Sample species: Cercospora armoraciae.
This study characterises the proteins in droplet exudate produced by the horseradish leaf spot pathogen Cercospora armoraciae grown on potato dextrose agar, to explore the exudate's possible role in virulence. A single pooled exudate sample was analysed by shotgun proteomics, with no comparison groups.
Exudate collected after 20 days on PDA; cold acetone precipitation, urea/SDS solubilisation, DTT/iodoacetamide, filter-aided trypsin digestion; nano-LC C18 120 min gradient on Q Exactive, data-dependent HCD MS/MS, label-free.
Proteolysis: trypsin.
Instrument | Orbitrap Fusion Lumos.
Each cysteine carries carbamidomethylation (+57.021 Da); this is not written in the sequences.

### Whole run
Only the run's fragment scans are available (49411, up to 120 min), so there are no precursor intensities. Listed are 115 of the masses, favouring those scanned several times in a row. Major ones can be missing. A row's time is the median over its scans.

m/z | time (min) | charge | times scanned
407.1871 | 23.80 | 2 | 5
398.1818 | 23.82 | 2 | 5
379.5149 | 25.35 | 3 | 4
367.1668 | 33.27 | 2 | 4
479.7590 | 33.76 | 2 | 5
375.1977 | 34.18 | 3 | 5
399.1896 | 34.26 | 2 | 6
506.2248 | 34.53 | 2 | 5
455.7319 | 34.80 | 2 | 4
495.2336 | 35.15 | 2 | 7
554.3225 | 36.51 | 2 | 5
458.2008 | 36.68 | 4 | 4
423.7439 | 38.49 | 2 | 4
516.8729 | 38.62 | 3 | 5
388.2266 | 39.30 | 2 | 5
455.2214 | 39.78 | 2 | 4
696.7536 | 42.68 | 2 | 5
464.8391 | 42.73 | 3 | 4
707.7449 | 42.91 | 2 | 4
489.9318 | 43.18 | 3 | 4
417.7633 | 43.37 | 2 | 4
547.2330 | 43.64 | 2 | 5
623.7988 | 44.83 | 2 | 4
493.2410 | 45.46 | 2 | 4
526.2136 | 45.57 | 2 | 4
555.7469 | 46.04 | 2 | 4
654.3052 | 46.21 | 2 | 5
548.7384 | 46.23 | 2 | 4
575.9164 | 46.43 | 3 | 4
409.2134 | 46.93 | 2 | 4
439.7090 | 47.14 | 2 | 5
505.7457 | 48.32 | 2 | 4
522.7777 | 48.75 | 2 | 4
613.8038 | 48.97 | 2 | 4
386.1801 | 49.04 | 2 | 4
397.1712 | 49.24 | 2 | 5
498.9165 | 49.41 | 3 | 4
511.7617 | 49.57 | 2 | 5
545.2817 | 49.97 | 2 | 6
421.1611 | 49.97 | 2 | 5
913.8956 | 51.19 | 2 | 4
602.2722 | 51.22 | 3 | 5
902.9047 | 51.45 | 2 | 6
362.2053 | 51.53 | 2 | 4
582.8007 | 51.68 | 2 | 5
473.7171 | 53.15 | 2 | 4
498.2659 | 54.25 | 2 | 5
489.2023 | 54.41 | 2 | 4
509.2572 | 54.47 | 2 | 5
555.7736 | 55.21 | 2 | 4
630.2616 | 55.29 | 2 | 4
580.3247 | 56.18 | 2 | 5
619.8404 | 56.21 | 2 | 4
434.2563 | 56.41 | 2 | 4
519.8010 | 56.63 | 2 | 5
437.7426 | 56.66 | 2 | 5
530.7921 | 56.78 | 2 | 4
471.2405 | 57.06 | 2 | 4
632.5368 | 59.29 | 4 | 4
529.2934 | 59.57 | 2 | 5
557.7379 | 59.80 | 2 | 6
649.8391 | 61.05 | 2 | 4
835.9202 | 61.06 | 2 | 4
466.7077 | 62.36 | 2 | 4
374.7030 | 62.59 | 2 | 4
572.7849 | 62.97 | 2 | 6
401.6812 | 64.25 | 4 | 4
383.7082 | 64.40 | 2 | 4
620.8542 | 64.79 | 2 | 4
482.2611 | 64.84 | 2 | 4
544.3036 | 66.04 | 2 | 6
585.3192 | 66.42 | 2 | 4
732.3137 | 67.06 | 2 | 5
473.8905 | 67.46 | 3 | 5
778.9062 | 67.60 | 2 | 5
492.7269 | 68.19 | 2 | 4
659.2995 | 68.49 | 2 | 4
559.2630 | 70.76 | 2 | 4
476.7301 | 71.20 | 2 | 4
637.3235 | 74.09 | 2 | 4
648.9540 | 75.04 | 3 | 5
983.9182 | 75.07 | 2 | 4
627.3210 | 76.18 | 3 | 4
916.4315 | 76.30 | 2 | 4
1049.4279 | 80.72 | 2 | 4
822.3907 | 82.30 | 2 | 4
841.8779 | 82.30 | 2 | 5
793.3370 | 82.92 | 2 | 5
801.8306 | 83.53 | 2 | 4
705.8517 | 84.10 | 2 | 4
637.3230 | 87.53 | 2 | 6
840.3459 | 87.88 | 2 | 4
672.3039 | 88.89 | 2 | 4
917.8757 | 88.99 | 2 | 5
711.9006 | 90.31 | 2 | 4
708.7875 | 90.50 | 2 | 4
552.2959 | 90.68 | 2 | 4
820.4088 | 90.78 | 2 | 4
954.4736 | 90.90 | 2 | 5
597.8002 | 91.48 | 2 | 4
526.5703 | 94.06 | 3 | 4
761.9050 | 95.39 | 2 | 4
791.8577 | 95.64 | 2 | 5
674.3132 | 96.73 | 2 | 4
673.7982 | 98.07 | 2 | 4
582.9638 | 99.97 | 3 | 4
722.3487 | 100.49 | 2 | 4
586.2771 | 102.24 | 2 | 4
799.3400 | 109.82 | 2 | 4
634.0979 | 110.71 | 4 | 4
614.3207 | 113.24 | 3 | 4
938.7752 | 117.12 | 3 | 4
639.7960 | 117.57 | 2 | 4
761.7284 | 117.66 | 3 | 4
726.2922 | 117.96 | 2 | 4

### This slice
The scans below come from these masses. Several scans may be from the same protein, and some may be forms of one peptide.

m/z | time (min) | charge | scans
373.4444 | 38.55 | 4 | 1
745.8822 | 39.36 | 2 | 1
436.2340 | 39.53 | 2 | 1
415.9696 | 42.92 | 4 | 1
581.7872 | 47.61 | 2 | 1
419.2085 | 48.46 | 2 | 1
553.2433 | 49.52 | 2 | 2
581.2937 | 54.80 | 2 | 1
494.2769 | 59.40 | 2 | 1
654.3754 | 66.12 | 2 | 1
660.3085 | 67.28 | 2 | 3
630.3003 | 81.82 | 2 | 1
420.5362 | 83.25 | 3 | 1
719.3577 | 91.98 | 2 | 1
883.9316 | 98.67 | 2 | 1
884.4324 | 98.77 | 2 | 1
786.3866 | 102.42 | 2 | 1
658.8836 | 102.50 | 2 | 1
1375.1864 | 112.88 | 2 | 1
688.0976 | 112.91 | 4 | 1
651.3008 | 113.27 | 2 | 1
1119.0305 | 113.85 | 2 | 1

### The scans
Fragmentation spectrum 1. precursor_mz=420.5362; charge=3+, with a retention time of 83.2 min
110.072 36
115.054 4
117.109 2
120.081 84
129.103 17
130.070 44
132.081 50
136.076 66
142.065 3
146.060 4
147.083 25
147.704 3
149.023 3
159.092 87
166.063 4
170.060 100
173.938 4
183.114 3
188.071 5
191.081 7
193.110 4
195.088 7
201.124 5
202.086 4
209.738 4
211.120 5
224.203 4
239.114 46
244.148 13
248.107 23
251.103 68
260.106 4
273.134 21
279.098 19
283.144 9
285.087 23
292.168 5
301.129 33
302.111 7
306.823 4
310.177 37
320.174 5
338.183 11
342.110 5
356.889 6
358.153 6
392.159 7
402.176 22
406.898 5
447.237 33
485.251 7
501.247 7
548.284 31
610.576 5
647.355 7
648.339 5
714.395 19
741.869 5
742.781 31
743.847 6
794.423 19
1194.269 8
Match: WDYFVTHYK selected as M+1
Estimated confidence: 98%
Source protein: Glucose-methanol-choline oxidoreductase N-terminal domain-containing protein (CKM354_000002600, A0A9P3FBG3, Cercospora kikuchii)
Peaks accounted for: [(159.092, "imm(W)"), (120.081, "imm(F)"), (136.076, "imm(Y)"), (310.177, "y2"), (110.072, "imm(H)"), (447.237, "y3"), (548.284, "y4"), (402.176, "internal-THY"), (794.423, "y6"), (129.103, "y1-H2O"), (338.183, "internal-VTH"), (485.251, "internal-FVTH"), (501.247, "internal-VTHY"), (302.111, "b2"), (647.355, "y5"), (292.168, "y2-H2O"), (320.174, "internal-VTH-H2O")]

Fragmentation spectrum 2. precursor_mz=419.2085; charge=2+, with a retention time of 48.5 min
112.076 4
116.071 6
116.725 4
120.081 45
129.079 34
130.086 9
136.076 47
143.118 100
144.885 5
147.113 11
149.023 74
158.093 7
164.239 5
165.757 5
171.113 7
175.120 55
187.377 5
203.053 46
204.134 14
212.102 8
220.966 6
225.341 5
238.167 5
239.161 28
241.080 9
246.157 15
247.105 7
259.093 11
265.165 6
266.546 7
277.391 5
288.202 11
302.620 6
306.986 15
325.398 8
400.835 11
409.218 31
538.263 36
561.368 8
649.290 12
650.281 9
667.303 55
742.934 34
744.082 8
Match: GIEEYAR
Estimated confidence: 95%
Source protein: NmrA-like domain-containing protein (CKM354_001071500, A0A9P3FHD8, Cercospora kikuchii)
Peaks accounted for: [(143.118, "a2"), (667.303, "y5"), (175.120, "y1"), (136.076, "imm(Y)"), (538.263, "y4"), (409.218, "y3"), (246.157, "y2"), (649.290, "y5-H2O"), (259.093, "internal-EE"), (650.281, "y5-NH3"), (241.080, "internal-EE-H2O"), (171.113, "b2"), (158.093, "y1-NH3")]

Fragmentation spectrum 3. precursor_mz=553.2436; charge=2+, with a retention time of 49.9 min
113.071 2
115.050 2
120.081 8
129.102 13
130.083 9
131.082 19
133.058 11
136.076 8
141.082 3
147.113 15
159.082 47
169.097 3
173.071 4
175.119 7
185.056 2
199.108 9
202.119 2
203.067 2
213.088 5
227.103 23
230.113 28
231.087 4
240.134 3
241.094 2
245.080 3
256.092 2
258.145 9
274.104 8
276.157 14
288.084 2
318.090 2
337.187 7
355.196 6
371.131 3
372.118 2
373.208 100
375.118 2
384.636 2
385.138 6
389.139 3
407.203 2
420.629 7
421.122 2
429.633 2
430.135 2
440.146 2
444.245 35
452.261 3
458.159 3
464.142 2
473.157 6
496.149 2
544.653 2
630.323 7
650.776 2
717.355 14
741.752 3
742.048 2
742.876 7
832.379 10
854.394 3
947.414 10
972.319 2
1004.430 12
Match: TGDDSWAPEK
Estimated confidence: 99%
Source protein: Glucose-methanol-choline oxidoreductase N-terminal domain-containing protein (CKM354_000002600, A0A9P3FBG3, Cercospora kikuchii)
Peaks accounted for: [(373.208, "y3"), (444.245, "y4"), (227.103, "internal-PE"), (131.082, "a2"), (147.113, "y1"), (276.157, "y2"), (717.355, "y6"), (129.102, "y1-H2O"), (1004.430, "y9"), (832.379, "y7"), (947.414, "y8"), (199.108, "internal-PE-CO"), (258.145, "y2-H2O"), (274.104, "b3"), (630.323, "y5"), (355.196, "y3-H2O"), (169.097, "internal-AP"), (203.067, "internal-DS"), (256.092, "b3-H2O"), (288.084, "internal-GDD"), (185.056, "internal-DS-H2O"), (318.090, "internal-DDS")]

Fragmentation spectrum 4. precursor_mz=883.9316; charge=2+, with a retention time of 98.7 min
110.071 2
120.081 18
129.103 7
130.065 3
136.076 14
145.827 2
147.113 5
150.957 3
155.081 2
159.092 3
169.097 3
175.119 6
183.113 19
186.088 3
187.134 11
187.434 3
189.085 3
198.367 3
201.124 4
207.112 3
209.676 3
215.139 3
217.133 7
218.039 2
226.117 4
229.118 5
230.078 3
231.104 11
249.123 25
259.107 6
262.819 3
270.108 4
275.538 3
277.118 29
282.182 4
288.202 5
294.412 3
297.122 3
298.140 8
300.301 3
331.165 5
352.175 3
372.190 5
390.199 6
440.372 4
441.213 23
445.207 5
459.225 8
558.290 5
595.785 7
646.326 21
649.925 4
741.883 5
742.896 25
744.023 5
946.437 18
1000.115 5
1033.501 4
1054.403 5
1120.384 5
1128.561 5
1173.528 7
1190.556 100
Match: EFLSVPFGQDTAGQNR selected as M+1
Estimated confidence: 90%
Source protein: Carboxylic ester hydrolase (CKM354_000206800, A0A9P3F998, Cercospora kikuchii)
Peaks accounted for: [(1190.556, "y11"), (277.118, "b2"), (249.123, "a2"), (646.326, "y6"), (183.113, "internal-LS-H2O"), (120.081, "imm(F)"), (946.437, "y9"), (459.225, "b4-H2O"), (595.785, "y11(2+)"), (1173.528, "y11-NH3"), (259.107, "b2-H2O"), (175.119, "y1"), (390.199, "b3"), (372.190, "b3-H2O"), (558.290, "b5-H2O"), (445.207, "y8(2+)"), (201.124, "internal-LS"), (186.088, "internal-GQ")]

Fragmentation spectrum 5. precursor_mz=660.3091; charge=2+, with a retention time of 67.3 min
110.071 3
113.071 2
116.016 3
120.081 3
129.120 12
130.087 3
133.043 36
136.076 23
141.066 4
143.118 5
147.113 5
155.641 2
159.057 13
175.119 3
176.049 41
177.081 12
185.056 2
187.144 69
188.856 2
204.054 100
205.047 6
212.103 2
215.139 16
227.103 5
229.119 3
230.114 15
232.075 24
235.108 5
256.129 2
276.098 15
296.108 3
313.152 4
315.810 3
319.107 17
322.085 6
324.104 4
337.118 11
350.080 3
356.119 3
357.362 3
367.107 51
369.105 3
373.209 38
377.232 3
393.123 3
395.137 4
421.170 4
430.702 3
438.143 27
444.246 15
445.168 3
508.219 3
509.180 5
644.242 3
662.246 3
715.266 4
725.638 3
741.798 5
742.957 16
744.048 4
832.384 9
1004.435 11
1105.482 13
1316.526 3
Against scan 3, this peptide measures about 214.13 Da heavier. Shared peaks include that scan's y1, y4, y7 and y9.
Match: TLTGDDSWAPEK
Estimated confidence: 99%
Source protein: Glucose-methanol-choline oxidoreductase N-terminal domain-containing protein (CKM354_000002600, A0A9P3FBG3, Cercospora kikuchii)
Peaks accounted for: [(187.144, "a2"), (373.209, "b4"), (215.139, "b2"), (444.246, "y4"), (1105.482, "y10"), (1004.435, "y9"), (832.384, "y7"), (147.113, "y1"), (130.087, "y1-NH3")]

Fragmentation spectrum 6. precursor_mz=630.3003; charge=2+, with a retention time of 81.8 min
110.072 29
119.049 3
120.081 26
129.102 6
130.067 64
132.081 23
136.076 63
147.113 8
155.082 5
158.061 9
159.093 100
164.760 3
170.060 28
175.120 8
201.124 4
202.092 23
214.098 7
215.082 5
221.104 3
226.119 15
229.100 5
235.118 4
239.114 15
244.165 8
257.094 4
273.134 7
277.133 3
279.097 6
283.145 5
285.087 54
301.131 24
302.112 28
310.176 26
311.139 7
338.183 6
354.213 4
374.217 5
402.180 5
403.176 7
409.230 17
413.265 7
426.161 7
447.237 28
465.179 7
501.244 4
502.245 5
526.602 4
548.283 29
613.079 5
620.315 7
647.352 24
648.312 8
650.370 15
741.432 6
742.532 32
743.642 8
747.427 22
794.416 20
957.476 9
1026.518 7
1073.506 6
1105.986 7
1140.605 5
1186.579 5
Match: WDYFVTHYK selected as M+1
Estimated confidence: 99%
Source protein: Glucose-methanol-choline oxidoreductase N-terminal domain-containing protein (CKM354_000002600, A0A9P3FBG3, Cercospora kikuchii)
Peaks accounted for: [(159.093, "imm(W)"), (136.076, "imm(Y)"), (110.072, "imm(H)"), (548.283, "y4"), (447.237, "y3"), (302.112, "b2"), (120.081, "imm(F)"), (310.176, "y2"), (301.131, "internal-HY"), (647.352, "y5"), (794.416, "y6"), (239.114, "internal-TH"), (957.476, "y7"), (147.113, "y1"), (311.139, "internal-YF"), (273.134, "internal-HY-CO"), (465.179, "b3"), (338.183, "internal-VTH"), (279.097, "internal-DY"), (129.102, "y1-H2O"), (283.145, "internal-YF-CO"), (502.245, "internal-VTHY M+1"), (402.180, "internal-THY"), (501.244, "internal-VTHY"), (201.124, "internal-VT"), (221.104, "internal-TH-H2O")]

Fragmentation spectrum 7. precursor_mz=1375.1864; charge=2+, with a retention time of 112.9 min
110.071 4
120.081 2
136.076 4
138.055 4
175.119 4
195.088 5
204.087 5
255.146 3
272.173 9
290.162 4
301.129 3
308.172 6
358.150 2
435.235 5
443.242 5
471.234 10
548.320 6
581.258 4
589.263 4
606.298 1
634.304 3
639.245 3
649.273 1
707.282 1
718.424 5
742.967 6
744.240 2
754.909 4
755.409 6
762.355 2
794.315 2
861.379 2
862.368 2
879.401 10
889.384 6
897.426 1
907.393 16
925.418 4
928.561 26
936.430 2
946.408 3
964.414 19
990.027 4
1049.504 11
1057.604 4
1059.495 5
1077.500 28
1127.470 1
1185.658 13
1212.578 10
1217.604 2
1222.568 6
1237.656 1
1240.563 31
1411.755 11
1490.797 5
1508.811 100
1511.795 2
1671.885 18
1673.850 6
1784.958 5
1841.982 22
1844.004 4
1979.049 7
Match: LSDGSFYHGLYPPEGAEPLGILYPR selected as M+1
Estimated confidence: 99%
Source protein: Glucose-methanol-choline oxidoreductase N-terminal domain-containing protein (CKM354_000002600, A0A9P3FBG3, Cercospora kikuchii)
Peaks accounted for: [(1508.811, "y14"), (1240.563, "b11"), (1077.500, "b10"), (928.561, "y8"), (1841.982, "y17"), (964.414, "b9"), (1671.885, "y15"), (907.393, "b8"), (1185.658, "y11"), (1049.504, "a10"), (1411.755, "y13"), (471.234, "internal-YHGL"), (879.401, "a8"), (272.173, "y2"), (1979.049, "y18"), (548.320, "y4"), (308.172, "internal-HGL"), (755.409, "y14(2+) M+1"), (889.384, "b8-H2O"), (195.088, "internal-HG"), (1059.495, "b10-H2O"), (435.235, "y3"), (718.424, "y6"), (1784.958, "y16"), (1490.797, "y14-H2O"), (581.258, "internal-PPEGAE"), (110.071, "imm(H)"), (754.909, "y14(2+)"), (175.119, "y1"), (136.076, "imm(Y)"), (1057.604, "y9"), (589.263, "b6-H2O"), (990.027, "y18(2+)"), (301.129, "internal-YH"), (946.408, "b9-H2O"), (255.146, "y2-NH3"), (120.081, "imm(F)"), (358.150, "internal-YHG")]

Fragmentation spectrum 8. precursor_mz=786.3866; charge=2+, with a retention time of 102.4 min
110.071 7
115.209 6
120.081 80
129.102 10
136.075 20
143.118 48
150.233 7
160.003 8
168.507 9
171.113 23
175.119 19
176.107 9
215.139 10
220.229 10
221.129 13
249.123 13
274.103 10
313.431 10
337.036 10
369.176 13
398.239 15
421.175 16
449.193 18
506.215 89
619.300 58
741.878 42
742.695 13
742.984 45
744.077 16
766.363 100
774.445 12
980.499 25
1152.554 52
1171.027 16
Match: AVFTGDTLFIGGCGR selected as M+1
Estimated confidence: 99%
Source protein: hydroxyacylglutathione hydrolase (CKM354_000962400, A0A9P3CXW3, Cercospora kikuchii)
Peaks accounted for: [(766.363, "y7"), (506.215, "y5"), (120.081, "imm(F)"), (619.300, "y6"), (1152.554, "y11"), (143.118, "a2"), (980.499, "y9"), (171.113, "b2"), (175.119, "y1"), (449.193, "y4"), (421.175, "internal-FTGD"), (221.129, "internal-FT-CO"), (249.123, "internal-FT"), (274.103, "internal-TGD"), (215.139, "internal-TL")]

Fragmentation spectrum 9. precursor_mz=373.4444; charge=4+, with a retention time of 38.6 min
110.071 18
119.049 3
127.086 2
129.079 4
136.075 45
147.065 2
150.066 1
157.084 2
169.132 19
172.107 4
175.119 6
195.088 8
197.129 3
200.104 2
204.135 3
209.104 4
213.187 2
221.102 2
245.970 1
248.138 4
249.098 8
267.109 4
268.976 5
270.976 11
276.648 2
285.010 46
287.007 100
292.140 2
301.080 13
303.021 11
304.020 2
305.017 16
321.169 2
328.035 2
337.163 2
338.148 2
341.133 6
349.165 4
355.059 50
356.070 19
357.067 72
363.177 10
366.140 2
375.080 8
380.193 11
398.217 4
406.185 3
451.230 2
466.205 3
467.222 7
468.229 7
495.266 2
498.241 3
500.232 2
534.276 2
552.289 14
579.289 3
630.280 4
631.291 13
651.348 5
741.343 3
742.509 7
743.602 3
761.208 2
Match: LEHAQYPVGPGHGK selected as M+1
Estimated confidence: 95%
Source protein: Glucose-methanol-choline oxidoreductase N-terminal domain-containing protein (CKM354_000002600, A0A9P3FBG3, Cercospora kikuchii)
Peaks accounted for: [(136.075, "imm(Y)"), (110.071, "imm(H)"), (552.289, "y6"), (380.193, "b3"), (398.217, "y4"), (248.138, "y5(2+)"), (579.289, "b5"), (204.135, "y2"), (495.266, "y5"), (451.230, "b4"), (276.648, "y6(2+)")]

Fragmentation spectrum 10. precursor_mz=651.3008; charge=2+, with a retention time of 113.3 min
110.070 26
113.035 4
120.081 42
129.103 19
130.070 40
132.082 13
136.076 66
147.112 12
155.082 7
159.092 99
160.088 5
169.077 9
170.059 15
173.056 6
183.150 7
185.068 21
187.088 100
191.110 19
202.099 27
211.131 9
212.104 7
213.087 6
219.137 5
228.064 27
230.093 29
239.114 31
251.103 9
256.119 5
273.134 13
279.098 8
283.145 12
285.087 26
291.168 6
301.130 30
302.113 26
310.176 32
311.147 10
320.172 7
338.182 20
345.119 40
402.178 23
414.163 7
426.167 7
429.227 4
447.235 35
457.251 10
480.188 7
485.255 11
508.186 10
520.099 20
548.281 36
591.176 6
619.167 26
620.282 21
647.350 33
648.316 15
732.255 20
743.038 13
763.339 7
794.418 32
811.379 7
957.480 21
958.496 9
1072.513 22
Match: [+43.0058]-WDYFVTHYK
Estimated confidence: 90%
Source protein: Glucose-methanol-choline oxidoreductase N-terminal domain-containing protein (CKM354_000002600, A0A9P3FBG3, Cercospora kikuchii)
Peaks accounted for: [(159.092, "imm(W)"), (136.076, "imm(Y)"), (120.081, "imm(F)"), (345.119, "b2"), (548.281, "y4"), (447.235, "y3"), (647.350, "y5"), (794.418, "y6"), (310.176, "y2"), (239.114, "internal-TH"), (301.130, "internal-HY"), (230.093, "b1"), (202.099, "a1"), (110.070, "imm(H)"), (402.178, "internal-THY"), (1072.513, "y8"), (957.480, "y7"), (338.182, "internal-VTH"), (129.103, "y1-H2O"), (273.134, "internal-HY-CO"), (147.112, "y1"), (508.186, "b3"), (251.103, "internal-DY-CO"), (279.098, "internal-DY"), (426.167, "internal-DYF"), (320.172, "internal-VTH-H2O"), (480.188, "a3"), (429.227, "y3-H2O")]

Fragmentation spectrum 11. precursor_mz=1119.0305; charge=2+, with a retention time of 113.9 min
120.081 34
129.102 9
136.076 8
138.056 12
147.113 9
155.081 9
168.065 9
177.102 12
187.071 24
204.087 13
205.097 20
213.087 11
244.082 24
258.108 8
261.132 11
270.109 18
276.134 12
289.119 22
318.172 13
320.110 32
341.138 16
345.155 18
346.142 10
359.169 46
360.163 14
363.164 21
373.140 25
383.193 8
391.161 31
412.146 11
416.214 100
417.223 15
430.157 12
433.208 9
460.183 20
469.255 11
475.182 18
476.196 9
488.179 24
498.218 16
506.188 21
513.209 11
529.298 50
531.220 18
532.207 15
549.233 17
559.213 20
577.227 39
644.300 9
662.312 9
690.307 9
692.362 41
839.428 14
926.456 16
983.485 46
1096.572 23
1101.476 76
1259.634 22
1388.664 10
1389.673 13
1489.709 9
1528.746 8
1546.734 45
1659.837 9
Match: ADADGFIGTEYLGSFYLGPDK selected as M+1
Estimated confidence: 99%
Source protein: Signal peptide-containing protein (CKM354_000478100, A0A9P3FBT9, Cercospora kikuchii)
Peaks accounted for: [(416.214, "y4"), (529.298, "y5"), (983.485, "y9"), (1546.734, "y14"), (692.362, "y6"), (577.227, "b6"), (120.081, "imm(F)"), (391.161, "internal-ADGF"), (373.140, "b4"), (187.071, "b2"), (1096.572, "y10"), (1259.634, "y11"), (559.213, "b6-H2O"), (205.097, "internal-GF"), (270.109, "internal-GPD"), (549.233, "a6"), (926.456, "y8"), (839.428, "y7"), (1389.673, "y12 M+1"), (430.157, "b5"), (177.102, "internal-GF-CO"), (213.087, "internal-PD"), (412.146, "b5-H2O"), (1388.664, "y12"), (147.113, "y1"), (1659.837, "y15"), (129.102, "y1-H2O"), (690.307, "b7"), (155.081, "internal-GP"), (662.312, "a7"), (433.208, "internal-DGFI"), (1489.709, "y13"), (258.108, "b3"), (383.193, "internal-LGPD"), (1528.746, "y14-H2O"), (136.076, "imm(Y)")]

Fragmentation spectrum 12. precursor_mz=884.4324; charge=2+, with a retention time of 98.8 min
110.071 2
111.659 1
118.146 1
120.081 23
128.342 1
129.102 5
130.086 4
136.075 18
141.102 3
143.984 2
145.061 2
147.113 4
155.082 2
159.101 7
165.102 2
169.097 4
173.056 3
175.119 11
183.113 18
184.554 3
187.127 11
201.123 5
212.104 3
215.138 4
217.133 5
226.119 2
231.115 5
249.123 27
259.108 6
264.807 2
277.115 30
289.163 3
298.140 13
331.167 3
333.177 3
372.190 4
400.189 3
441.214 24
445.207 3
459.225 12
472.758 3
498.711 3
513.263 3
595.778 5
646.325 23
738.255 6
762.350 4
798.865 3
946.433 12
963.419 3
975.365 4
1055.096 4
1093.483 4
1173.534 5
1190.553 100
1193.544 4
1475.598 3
Match: EFLSVPFGQDTAGQNR selected as M+2
Estimated confidence: 99%
Source protein: Carboxylic ester hydrolase (CKM354_000206800, A0A9P3F998, Cercospora kikuchii)
Peaks accounted for: [(1190.553, "y11"), (277.115, "b2"), (249.123, "a2"), (120.081, "imm(F)"), (646.325, "y6"), (183.113, "internal-LS-H2O"), (946.433, "y9"), (459.225, "b4-H2O"), (175.119, "y1"), (259.108, "b2-H2O"), (595.778, "y11(2+)"), (1173.534, "y11-NH3"), (201.123, "internal-LS"), (372.190, "b3-H2O"), (1093.483, "y10"), (445.207, "y8(2+)"), (400.189, "y3-NH3"), (289.163, "y2")]

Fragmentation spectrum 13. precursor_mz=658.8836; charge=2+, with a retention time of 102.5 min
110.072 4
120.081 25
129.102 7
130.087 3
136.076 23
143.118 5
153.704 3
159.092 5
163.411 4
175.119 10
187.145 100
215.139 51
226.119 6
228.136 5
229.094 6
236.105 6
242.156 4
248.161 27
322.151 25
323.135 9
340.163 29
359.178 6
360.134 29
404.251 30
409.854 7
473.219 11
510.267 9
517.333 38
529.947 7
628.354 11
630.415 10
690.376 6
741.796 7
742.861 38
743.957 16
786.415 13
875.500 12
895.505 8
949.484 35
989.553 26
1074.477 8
Match: TLINNMIIGVTK
Estimated confidence: 99%
Source protein: Large ribosomal subunit protein uL6 alpha-beta domain-containing protein (CKM354_000437500, A0A9P3FBF7, Cercospora kikuchii)
Peaks accounted for: [(187.145, "a2"), (215.139, "b2"), (517.333, "y5"), (404.251, "y4"), (360.134, "internal-NNM"), (248.161, "y2"), (989.553, "y9"), (875.500, "y8"), (473.219, "internal-INNM"), (630.415, "y6"), (895.505, "b8-H2O"), (129.102, "y1-H2O"), (229.094, "internal-NN"), (359.178, "internal-NMI"), (228.136, "internal-IN"), (130.087, "y1-NH3")]

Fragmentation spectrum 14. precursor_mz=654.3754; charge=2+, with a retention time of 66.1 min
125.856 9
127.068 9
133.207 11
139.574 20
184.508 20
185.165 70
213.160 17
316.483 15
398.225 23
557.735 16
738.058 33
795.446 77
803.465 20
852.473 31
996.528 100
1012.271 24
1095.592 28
Match: VIVGSGPGGGPLAAR
Estimated confidence: 90%
Source protein: Glucose-methanol-choline oxidoreductase N-terminal domain-containing protein (CKM354_000002600, A0A9P3FBG3, Cercospora kikuchii)
Peaks accounted for: [(996.528, "y12"), (795.446, "y9"), (185.165, "a2"), (852.473, "y10"), (1095.592, "y13"), (398.225, "y9(2+)"), (213.160, "b2")]

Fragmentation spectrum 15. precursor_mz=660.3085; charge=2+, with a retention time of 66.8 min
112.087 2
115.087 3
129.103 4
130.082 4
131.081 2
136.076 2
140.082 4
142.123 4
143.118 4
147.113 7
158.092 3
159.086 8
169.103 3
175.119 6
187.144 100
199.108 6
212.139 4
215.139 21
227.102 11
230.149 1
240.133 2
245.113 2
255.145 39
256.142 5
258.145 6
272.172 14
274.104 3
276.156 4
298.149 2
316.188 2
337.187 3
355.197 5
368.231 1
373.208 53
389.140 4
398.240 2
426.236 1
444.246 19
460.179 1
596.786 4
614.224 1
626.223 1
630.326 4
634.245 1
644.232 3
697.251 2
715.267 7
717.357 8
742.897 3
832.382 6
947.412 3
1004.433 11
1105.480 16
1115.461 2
Same precursor as scan 5 and at about the same time. Shared peaks include that scan's b2, b4, y1, y4, y7, y9 and y10.
Match: TLTGDDSWAPEK
Estimated confidence: 99%
Source protein: Glucose-methanol-choline oxidoreductase N-terminal domain-containing protein (CKM354_000002600, A0A9P3FBG3, Cercospora kikuchii)
Peaks accounted for: [(187.144, "a2"), (373.208, "b4"), (215.139, "b2"), (444.246, "y4"), (1105.480, "y10"), (227.102, "internal-PE"), (1004.433, "y9"), (717.357, "y6"), (147.113, "y1"), (258.145, "y2-H2O"), (199.108, "internal-PE-CO"), (832.382, "y7"), (355.197, "b4-H2O"), (276.156, "y2"), (129.103, "y1-H2O"), (630.326, "y5"), (947.412, "b9"), (274.104, "internal-TGD"), (316.188, "b3"), (426.236, "y4-H2O")]

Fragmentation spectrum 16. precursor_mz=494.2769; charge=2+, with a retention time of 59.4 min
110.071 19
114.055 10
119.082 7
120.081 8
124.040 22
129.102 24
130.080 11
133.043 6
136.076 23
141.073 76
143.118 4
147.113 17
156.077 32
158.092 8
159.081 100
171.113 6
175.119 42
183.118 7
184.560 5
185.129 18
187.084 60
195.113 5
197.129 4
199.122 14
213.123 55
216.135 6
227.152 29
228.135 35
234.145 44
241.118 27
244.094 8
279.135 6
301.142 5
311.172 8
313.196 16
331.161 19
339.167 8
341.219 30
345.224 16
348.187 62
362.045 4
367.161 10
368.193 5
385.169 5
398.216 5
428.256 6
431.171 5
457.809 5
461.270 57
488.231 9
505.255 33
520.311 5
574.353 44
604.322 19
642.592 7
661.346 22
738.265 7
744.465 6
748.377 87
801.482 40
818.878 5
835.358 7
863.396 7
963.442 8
Match: GEGGLLLNSK
Estimated confidence: 99%
Source protein: fumarate reductase (NADH) (CKM354_000665800, A0A9P3CMZ1, Cercospora kikuchii)
Peaks accounted for: [(348.187, "y3"), (461.270, "y4"), (234.145, "y2"), (574.353, "y5"), (801.482, "y8"), (228.135, "internal-GGL"), (341.219, "internal-LLN"), (129.102, "y1-H2O"), (331.161, "y3-NH3"), (147.113, "y1"), (244.094, "b3"), (216.135, "y2-H2O"), (744.465, "y7")]

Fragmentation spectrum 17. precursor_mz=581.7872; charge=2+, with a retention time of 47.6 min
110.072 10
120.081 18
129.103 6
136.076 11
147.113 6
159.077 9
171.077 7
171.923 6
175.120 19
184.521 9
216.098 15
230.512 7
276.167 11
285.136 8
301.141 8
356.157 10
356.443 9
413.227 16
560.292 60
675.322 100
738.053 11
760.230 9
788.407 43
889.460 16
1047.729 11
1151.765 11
Match: ASNTLDFHTR selected as M+1
Estimated confidence: 99%
Source protein: fumarate reductase (NADH) (CKM354_000665800, A0A9P3CMZ1, Cercospora kikuchii)
Peaks accounted for: [(675.322, "y5"), (560.292, "y4"), (788.407, "y6"), (175.120, "y1"), (120.081, "imm(F)"), (889.460, "y7"), (413.227, "y3"), (216.098, "internal-NT"), (276.167, "y2"), (356.157, "b4-H2O"), (110.072, "imm(H)"), (159.077, "b2"), (285.136, "internal-FH")]

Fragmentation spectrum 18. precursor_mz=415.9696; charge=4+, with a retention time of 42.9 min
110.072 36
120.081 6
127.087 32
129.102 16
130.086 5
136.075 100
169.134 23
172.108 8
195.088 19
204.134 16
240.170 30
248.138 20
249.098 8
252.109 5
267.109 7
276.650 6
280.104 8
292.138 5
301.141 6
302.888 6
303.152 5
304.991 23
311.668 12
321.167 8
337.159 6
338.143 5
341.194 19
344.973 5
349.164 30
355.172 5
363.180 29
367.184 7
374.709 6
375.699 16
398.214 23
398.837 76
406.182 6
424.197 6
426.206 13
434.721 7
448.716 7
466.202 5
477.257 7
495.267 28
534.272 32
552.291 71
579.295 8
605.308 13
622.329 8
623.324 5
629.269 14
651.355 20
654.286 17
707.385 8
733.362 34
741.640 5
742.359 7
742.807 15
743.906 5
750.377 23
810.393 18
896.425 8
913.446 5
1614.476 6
Match: [+43.0058]-KLEHAQYPVGPGHGK
Estimated confidence: 90%
Source protein: Glucose-methanol-choline oxidoreductase N-terminal domain-containing protein (CKM354_000002600, A0A9P3FBG3, Cercospora kikuchii)
Peaks accounted for: [(136.075, "imm(Y)"), (552.291, "y6"), (110.072, "imm(H)"), (733.362, "b6-NH3"), (534.272, "b4-NH3"), (349.164, "internal-GPGH"), (495.267, "y5"), (398.214, "y4"), (248.138, "y5(2+)"), (651.355, "y7"), (195.088, "internal-GH"), (341.194, "y3"), (204.134, "y2"), (375.699, "b6(2+)"), (129.102, "y1-H2O"), (605.308, "b5-NH3"), (311.668, "b5(2+)"), (622.329, "b5"), (172.108, "b1"), (896.425, "b7-NH3"), (249.098, "internal-EH-H2O"), (367.184, "b6-NH3(2+)"), (448.716, "b7-NH3(2+)"), (267.109, "internal-EH"), (337.159, "internal-HAQ"), (276.650, "y6(2+)"), (374.709, "y8(2+)"), (338.143, "internal-EHA"), (623.324, "b11-H2O(2+)"), (130.086, "y1-NH3"), (466.202, "internal-EHAQ"), (252.109, "internal-GHG"), (913.446, "b7"), (303.152, "b5-NH3(2+)")]

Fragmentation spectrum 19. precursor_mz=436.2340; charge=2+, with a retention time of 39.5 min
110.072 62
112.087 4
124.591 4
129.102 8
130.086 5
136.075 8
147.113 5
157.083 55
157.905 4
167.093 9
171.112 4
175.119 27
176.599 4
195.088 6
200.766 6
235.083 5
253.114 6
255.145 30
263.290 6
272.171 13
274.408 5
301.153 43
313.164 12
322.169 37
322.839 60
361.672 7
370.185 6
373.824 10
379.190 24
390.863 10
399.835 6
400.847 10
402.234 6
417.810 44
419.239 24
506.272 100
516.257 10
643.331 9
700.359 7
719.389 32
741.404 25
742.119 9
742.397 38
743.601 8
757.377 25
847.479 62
Match: LGGHSFPR selected as M+1
Estimated confidence: 99%
Source protein: fumarate reductase (NADH) (CKM354_000665800, A0A9P3CMZ1, Cercospora kikuchii)
Peaks accounted for: [(506.272, "y4"), (110.072, "imm(H)"), (322.169, "y5(2+)"), (255.145, "y2-NH3"), (175.119, "y1"), (757.377, "y7"), (419.239, "y3"), (379.190, "y7(2+)"), (272.171, "y2"), (313.164, "y5-H2O(2+)"), (167.093, "internal-GH-CO"), (643.331, "y5"), (700.359, "y6"), (195.088, "internal-GH"), (370.185, "y7-H2O(2+)"), (112.087, "imm(R-NH3)"), (171.112, "b2")]

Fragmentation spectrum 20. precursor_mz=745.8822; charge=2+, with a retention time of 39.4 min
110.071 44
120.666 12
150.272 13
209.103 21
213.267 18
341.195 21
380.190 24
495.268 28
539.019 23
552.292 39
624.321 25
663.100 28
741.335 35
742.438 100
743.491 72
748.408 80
Match: LEHAQYPVGPGHGK selected as M+1
Estimated confidence: 90%
Source protein: Glucose-methanol-choline oxidoreductase N-terminal domain-containing protein (CKM354_000002600, A0A9P3FBG3, Cercospora kikuchii)
Peaks accounted for: [(748.408, "y8"), (110.071, "imm(H)"), (552.292, "y6"), (495.268, "y5"), (624.321, "y12(2+)"), (380.190, "b3"), (341.195, "y3"), (209.103, "internal-HA")]

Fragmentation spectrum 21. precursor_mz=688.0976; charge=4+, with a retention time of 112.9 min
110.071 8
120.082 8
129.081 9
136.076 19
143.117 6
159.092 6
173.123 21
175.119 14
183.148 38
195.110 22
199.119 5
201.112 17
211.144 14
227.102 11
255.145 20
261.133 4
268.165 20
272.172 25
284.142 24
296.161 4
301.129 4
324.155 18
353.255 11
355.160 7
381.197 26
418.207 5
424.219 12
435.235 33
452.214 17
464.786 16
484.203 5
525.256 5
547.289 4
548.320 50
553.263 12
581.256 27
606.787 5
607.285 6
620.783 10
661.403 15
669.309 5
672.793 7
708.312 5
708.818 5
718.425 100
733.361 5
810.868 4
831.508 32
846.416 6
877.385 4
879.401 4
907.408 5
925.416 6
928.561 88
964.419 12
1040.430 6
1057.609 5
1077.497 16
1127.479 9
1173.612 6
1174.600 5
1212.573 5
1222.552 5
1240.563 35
Match: LSDGSFYHGLYPPEGAEPLGILYPR selected as M+1
Estimated confidence: 99%
Source protein: Glucose-methanol-choline oxidoreductase N-terminal domain-containing protein (CKM354_000002600, A0A9P3FBG3, Cercospora kikuchii)
Peaks accounted for: [(718.425, "y6"), (928.561, "y8"), (548.320, "y4"), (183.148, "internal-PL-CO"), (1240.563, "b11"), (435.235, "y3"), (831.508, "y7"), (581.256, "internal-PPEGAE"), (272.172, "y2"), (255.145, "y2-NH3"), (268.165, "internal-PLG"), (136.076, "imm(Y)"), (324.155, "internal-PPE"), (452.214, "internal-PPEGA"), (1077.497, "b10"), (464.786, "y8(2+)"), (661.403, "y5"), (211.144, "internal-PL"), (175.119, "y1"), (964.419, "b9"), (227.102, "internal-PE"), (620.783, "b11(2+)"), (110.071, "imm(H)"), (120.082, "imm(F)"), (355.160, "b4-H2O"), (1057.609, "y9"), (1212.573, "a11"), (418.207, "y3-NH3"), (669.309, "b12(2+)"), (484.203, "internal-PEGAE"), (1222.552, "b11-H2O"), (301.129, "internal-YH"), (810.868, "b15(2+)")]

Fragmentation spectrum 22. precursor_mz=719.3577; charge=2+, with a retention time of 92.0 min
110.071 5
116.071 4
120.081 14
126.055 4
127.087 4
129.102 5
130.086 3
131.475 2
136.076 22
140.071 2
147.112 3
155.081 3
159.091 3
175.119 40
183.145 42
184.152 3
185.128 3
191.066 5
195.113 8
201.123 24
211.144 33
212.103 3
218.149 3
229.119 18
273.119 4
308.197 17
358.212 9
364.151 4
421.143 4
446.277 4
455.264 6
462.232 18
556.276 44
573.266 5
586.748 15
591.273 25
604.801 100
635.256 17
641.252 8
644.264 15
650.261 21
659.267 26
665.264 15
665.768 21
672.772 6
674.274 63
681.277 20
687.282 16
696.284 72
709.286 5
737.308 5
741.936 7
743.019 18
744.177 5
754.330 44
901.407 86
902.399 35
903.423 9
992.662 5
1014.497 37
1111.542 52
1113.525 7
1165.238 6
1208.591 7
Match: VEPPLFYEATDR selected as M+1
Estimated confidence: 99%
Source protein: Beta-galactosidase (CB0940_03240, A0A2G5I424, Cercospora beticola)
Peaks accounted for: [(604.801, "y10(2+)"), (901.407, "y7"), (1111.542, "y9"), (556.276, "y9(2+)"), (754.330, "y6"), (175.119, "y1"), (1014.497, "y8"), (211.144, "internal-PL"), (591.273, "y5"), (201.123, "a2"), (136.076, "imm(Y)"), (462.232, "y4"), (229.119, "b2"), (308.197, "internal-PPL"), (120.081, "imm(F)"), (358.212, "internal-PLF"), (195.113, "internal-PP"), (1208.591, "y10"), (455.264, "internal-PPLF"), (737.308, "y6-NH3"), (573.266, "y5-H2O"), (364.151, "internal-YEA"), (273.119, "y2-NH3")]

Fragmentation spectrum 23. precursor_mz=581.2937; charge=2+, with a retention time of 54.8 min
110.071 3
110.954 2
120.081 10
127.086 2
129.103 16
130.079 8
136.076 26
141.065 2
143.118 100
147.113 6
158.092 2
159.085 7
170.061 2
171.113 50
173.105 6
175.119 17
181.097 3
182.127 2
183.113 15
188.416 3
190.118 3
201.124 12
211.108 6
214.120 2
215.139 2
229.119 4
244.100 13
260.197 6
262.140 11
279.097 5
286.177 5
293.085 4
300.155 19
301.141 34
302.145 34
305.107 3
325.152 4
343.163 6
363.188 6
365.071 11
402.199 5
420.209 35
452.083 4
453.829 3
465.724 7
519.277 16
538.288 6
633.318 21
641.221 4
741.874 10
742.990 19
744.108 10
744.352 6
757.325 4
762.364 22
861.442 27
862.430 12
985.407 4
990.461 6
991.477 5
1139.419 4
Match: GLEVENVGTDK selected as M+1
Estimated confidence: 99%
Source protein: uracil phosphoribosyltransferase (CKM354_000982500, A0A9P3FGQ5, Cercospora kikuchii)
Peaks accounted for: [(143.118, "a2"), (171.113, "b2"), (420.209, "y4"), (762.364, "y7"), (633.318, "y6"), (300.155, "b3"), (519.277, "y5"), (129.103, "y1-H2O"), (201.124, "internal-EV-CO"), (262.140, "y2"), (147.113, "y1"), (343.163, "internal-VEN"), (211.108, "internal-EV-H2O"), (363.188, "y3"), (744.352, "y7-H2O"), (402.199, "y4-H2O"), (325.152, "internal-VEN-H2O"), (229.119, "internal-EV"), (214.120, "internal-NV")]

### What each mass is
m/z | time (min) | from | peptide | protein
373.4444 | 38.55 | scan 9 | LEHAQYPVGPGHGK selected as M+1 | Glucose-methanol-choline oxidoreductase N-terminal domain-containing protein (A0A9P3FBG3)
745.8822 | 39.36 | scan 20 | LEHAQYPVGPGHGK selected as M+1 | Glucose-methanol-choline oxidoreductase N-terminal domain-containing protein (A0A9P3FBG3)
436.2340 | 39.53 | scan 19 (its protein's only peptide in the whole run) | LGGHSFPR selected as M+1 | fumarate reductase (NADH) (A0A9P3CMZ1) (rests on one peptide)
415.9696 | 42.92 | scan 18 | [+43.0058]-KLEHAQYPVGPGHGK | Glucose-methanol-choline oxidoreductase N-terminal domain-containing protein (A0A9P3FBG3)
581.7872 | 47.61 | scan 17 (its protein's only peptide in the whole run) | ASNTLDFHTR selected as M+1 | fumarate reductase (NADH) (A0A9P3CMZ1) (rests on one peptide)
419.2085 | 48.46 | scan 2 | GIEEYAR | NmrA-like domain-containing protein (A0A9P3FHD8)
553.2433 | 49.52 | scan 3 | TGDDSWAPEK | Glucose-methanol-choline oxidoreductase N-terminal domain-containing protein (A0A9P3FBG3)
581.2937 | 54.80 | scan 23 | GLEVENVGTDK selected as M+1 | uracil phosphoribosyltransferase (A0A9P3FGQ5)
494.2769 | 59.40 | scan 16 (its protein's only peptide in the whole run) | GEGGLLLNSK | fumarate reductase (NADH) (A0A9P3CMZ1) (rests on one peptide)
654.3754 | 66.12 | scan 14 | VIVGSGPGGGPLAAR | Glucose-methanol-choline oxidoreductase N-terminal domain-containing protein (A0A9P3FBG3)
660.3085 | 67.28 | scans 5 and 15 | TLTGDDSWAPEK | Glucose-methanol-choline oxidoreductase N-terminal domain-containing protein (A0A9P3FBG3)
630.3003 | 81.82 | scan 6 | WDYFVTHYK selected as M+1 | Glucose-methanol-choline oxidoreductase N-terminal domain-containing protein (A0A9P3FBG3)
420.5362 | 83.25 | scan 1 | WDYFVTHYK selected as M+1 | Glucose-methanol-choline oxidoreductase N-terminal domain-containing protein (A0A9P3FBG3)
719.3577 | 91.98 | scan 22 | VEPPLFYEATDR selected as M+1 | Beta-galactosidase (A0A2G5I424)
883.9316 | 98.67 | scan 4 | EFLSVPFGQDTAGQNR selected as M+1 | Carboxylic ester hydrolase (A0A9P3F998)
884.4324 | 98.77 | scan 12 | EFLSVPFGQDTAGQNR selected as M+2 | Carboxylic ester hydrolase (A0A9P3F998)
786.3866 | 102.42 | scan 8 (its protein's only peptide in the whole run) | AVFTGDTLFIGGCGR selected as M+1 | hydroxyacylglutathione hydrolase (A0A9P3CXW3) (rests on one peptide)
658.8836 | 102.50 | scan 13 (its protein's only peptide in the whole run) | TLINNMIIGVTK | Large ribosomal subunit protein uL6 alpha-beta domain-containing protein (A0A9P3FBF7) (rests on one peptide)
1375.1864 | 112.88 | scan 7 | LSDGSFYHGLYPPEGAEPLGILYPR selected as M+1 | Glucose-methanol-choline oxidoreductase N-terminal domain-containing protein (A0A9P3FBG3)
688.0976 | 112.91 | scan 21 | LSDGSFYHGLYPPEGAEPLGILYPR selected as M+1 | Glucose-methanol-choline oxidoreductase N-terminal domain-containing protein (A0A9P3FBG3)
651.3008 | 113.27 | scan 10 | [+43.0058]-WDYFVTHYK | Glucose-methanol-choline oxidoreductase N-terminal domain-containing protein (A0A9P3FBG3)
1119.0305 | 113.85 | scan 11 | ADADGFIGTEYLGSFYLGPDK selected as M+1 | Signal peptide-containing protein (A0A9P3FBT9)

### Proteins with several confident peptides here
- Scans 1, 3, 5, 6, 7, 9, 10, 14, 15, 18, 20 and 21: 7 peptides of Glucose-methanol-choline oxidoreductase N-terminal domain-containing protein (CKM354_000002600, A0A9P3FBG3, Cercospora kikuchii). These scans cover residues 42-56, 96-104, 119-143, 171-182 and 189-203 of its 667 residues.
- Scans 16, 17 and 19: 3 peptides of fumarate reductase (NADH) (CKM354_000665800, A0A9P3CMZ1, Cercospora kikuchii). These scans cover residues 113-120, 272-281 and 318-327 of its 634 residues.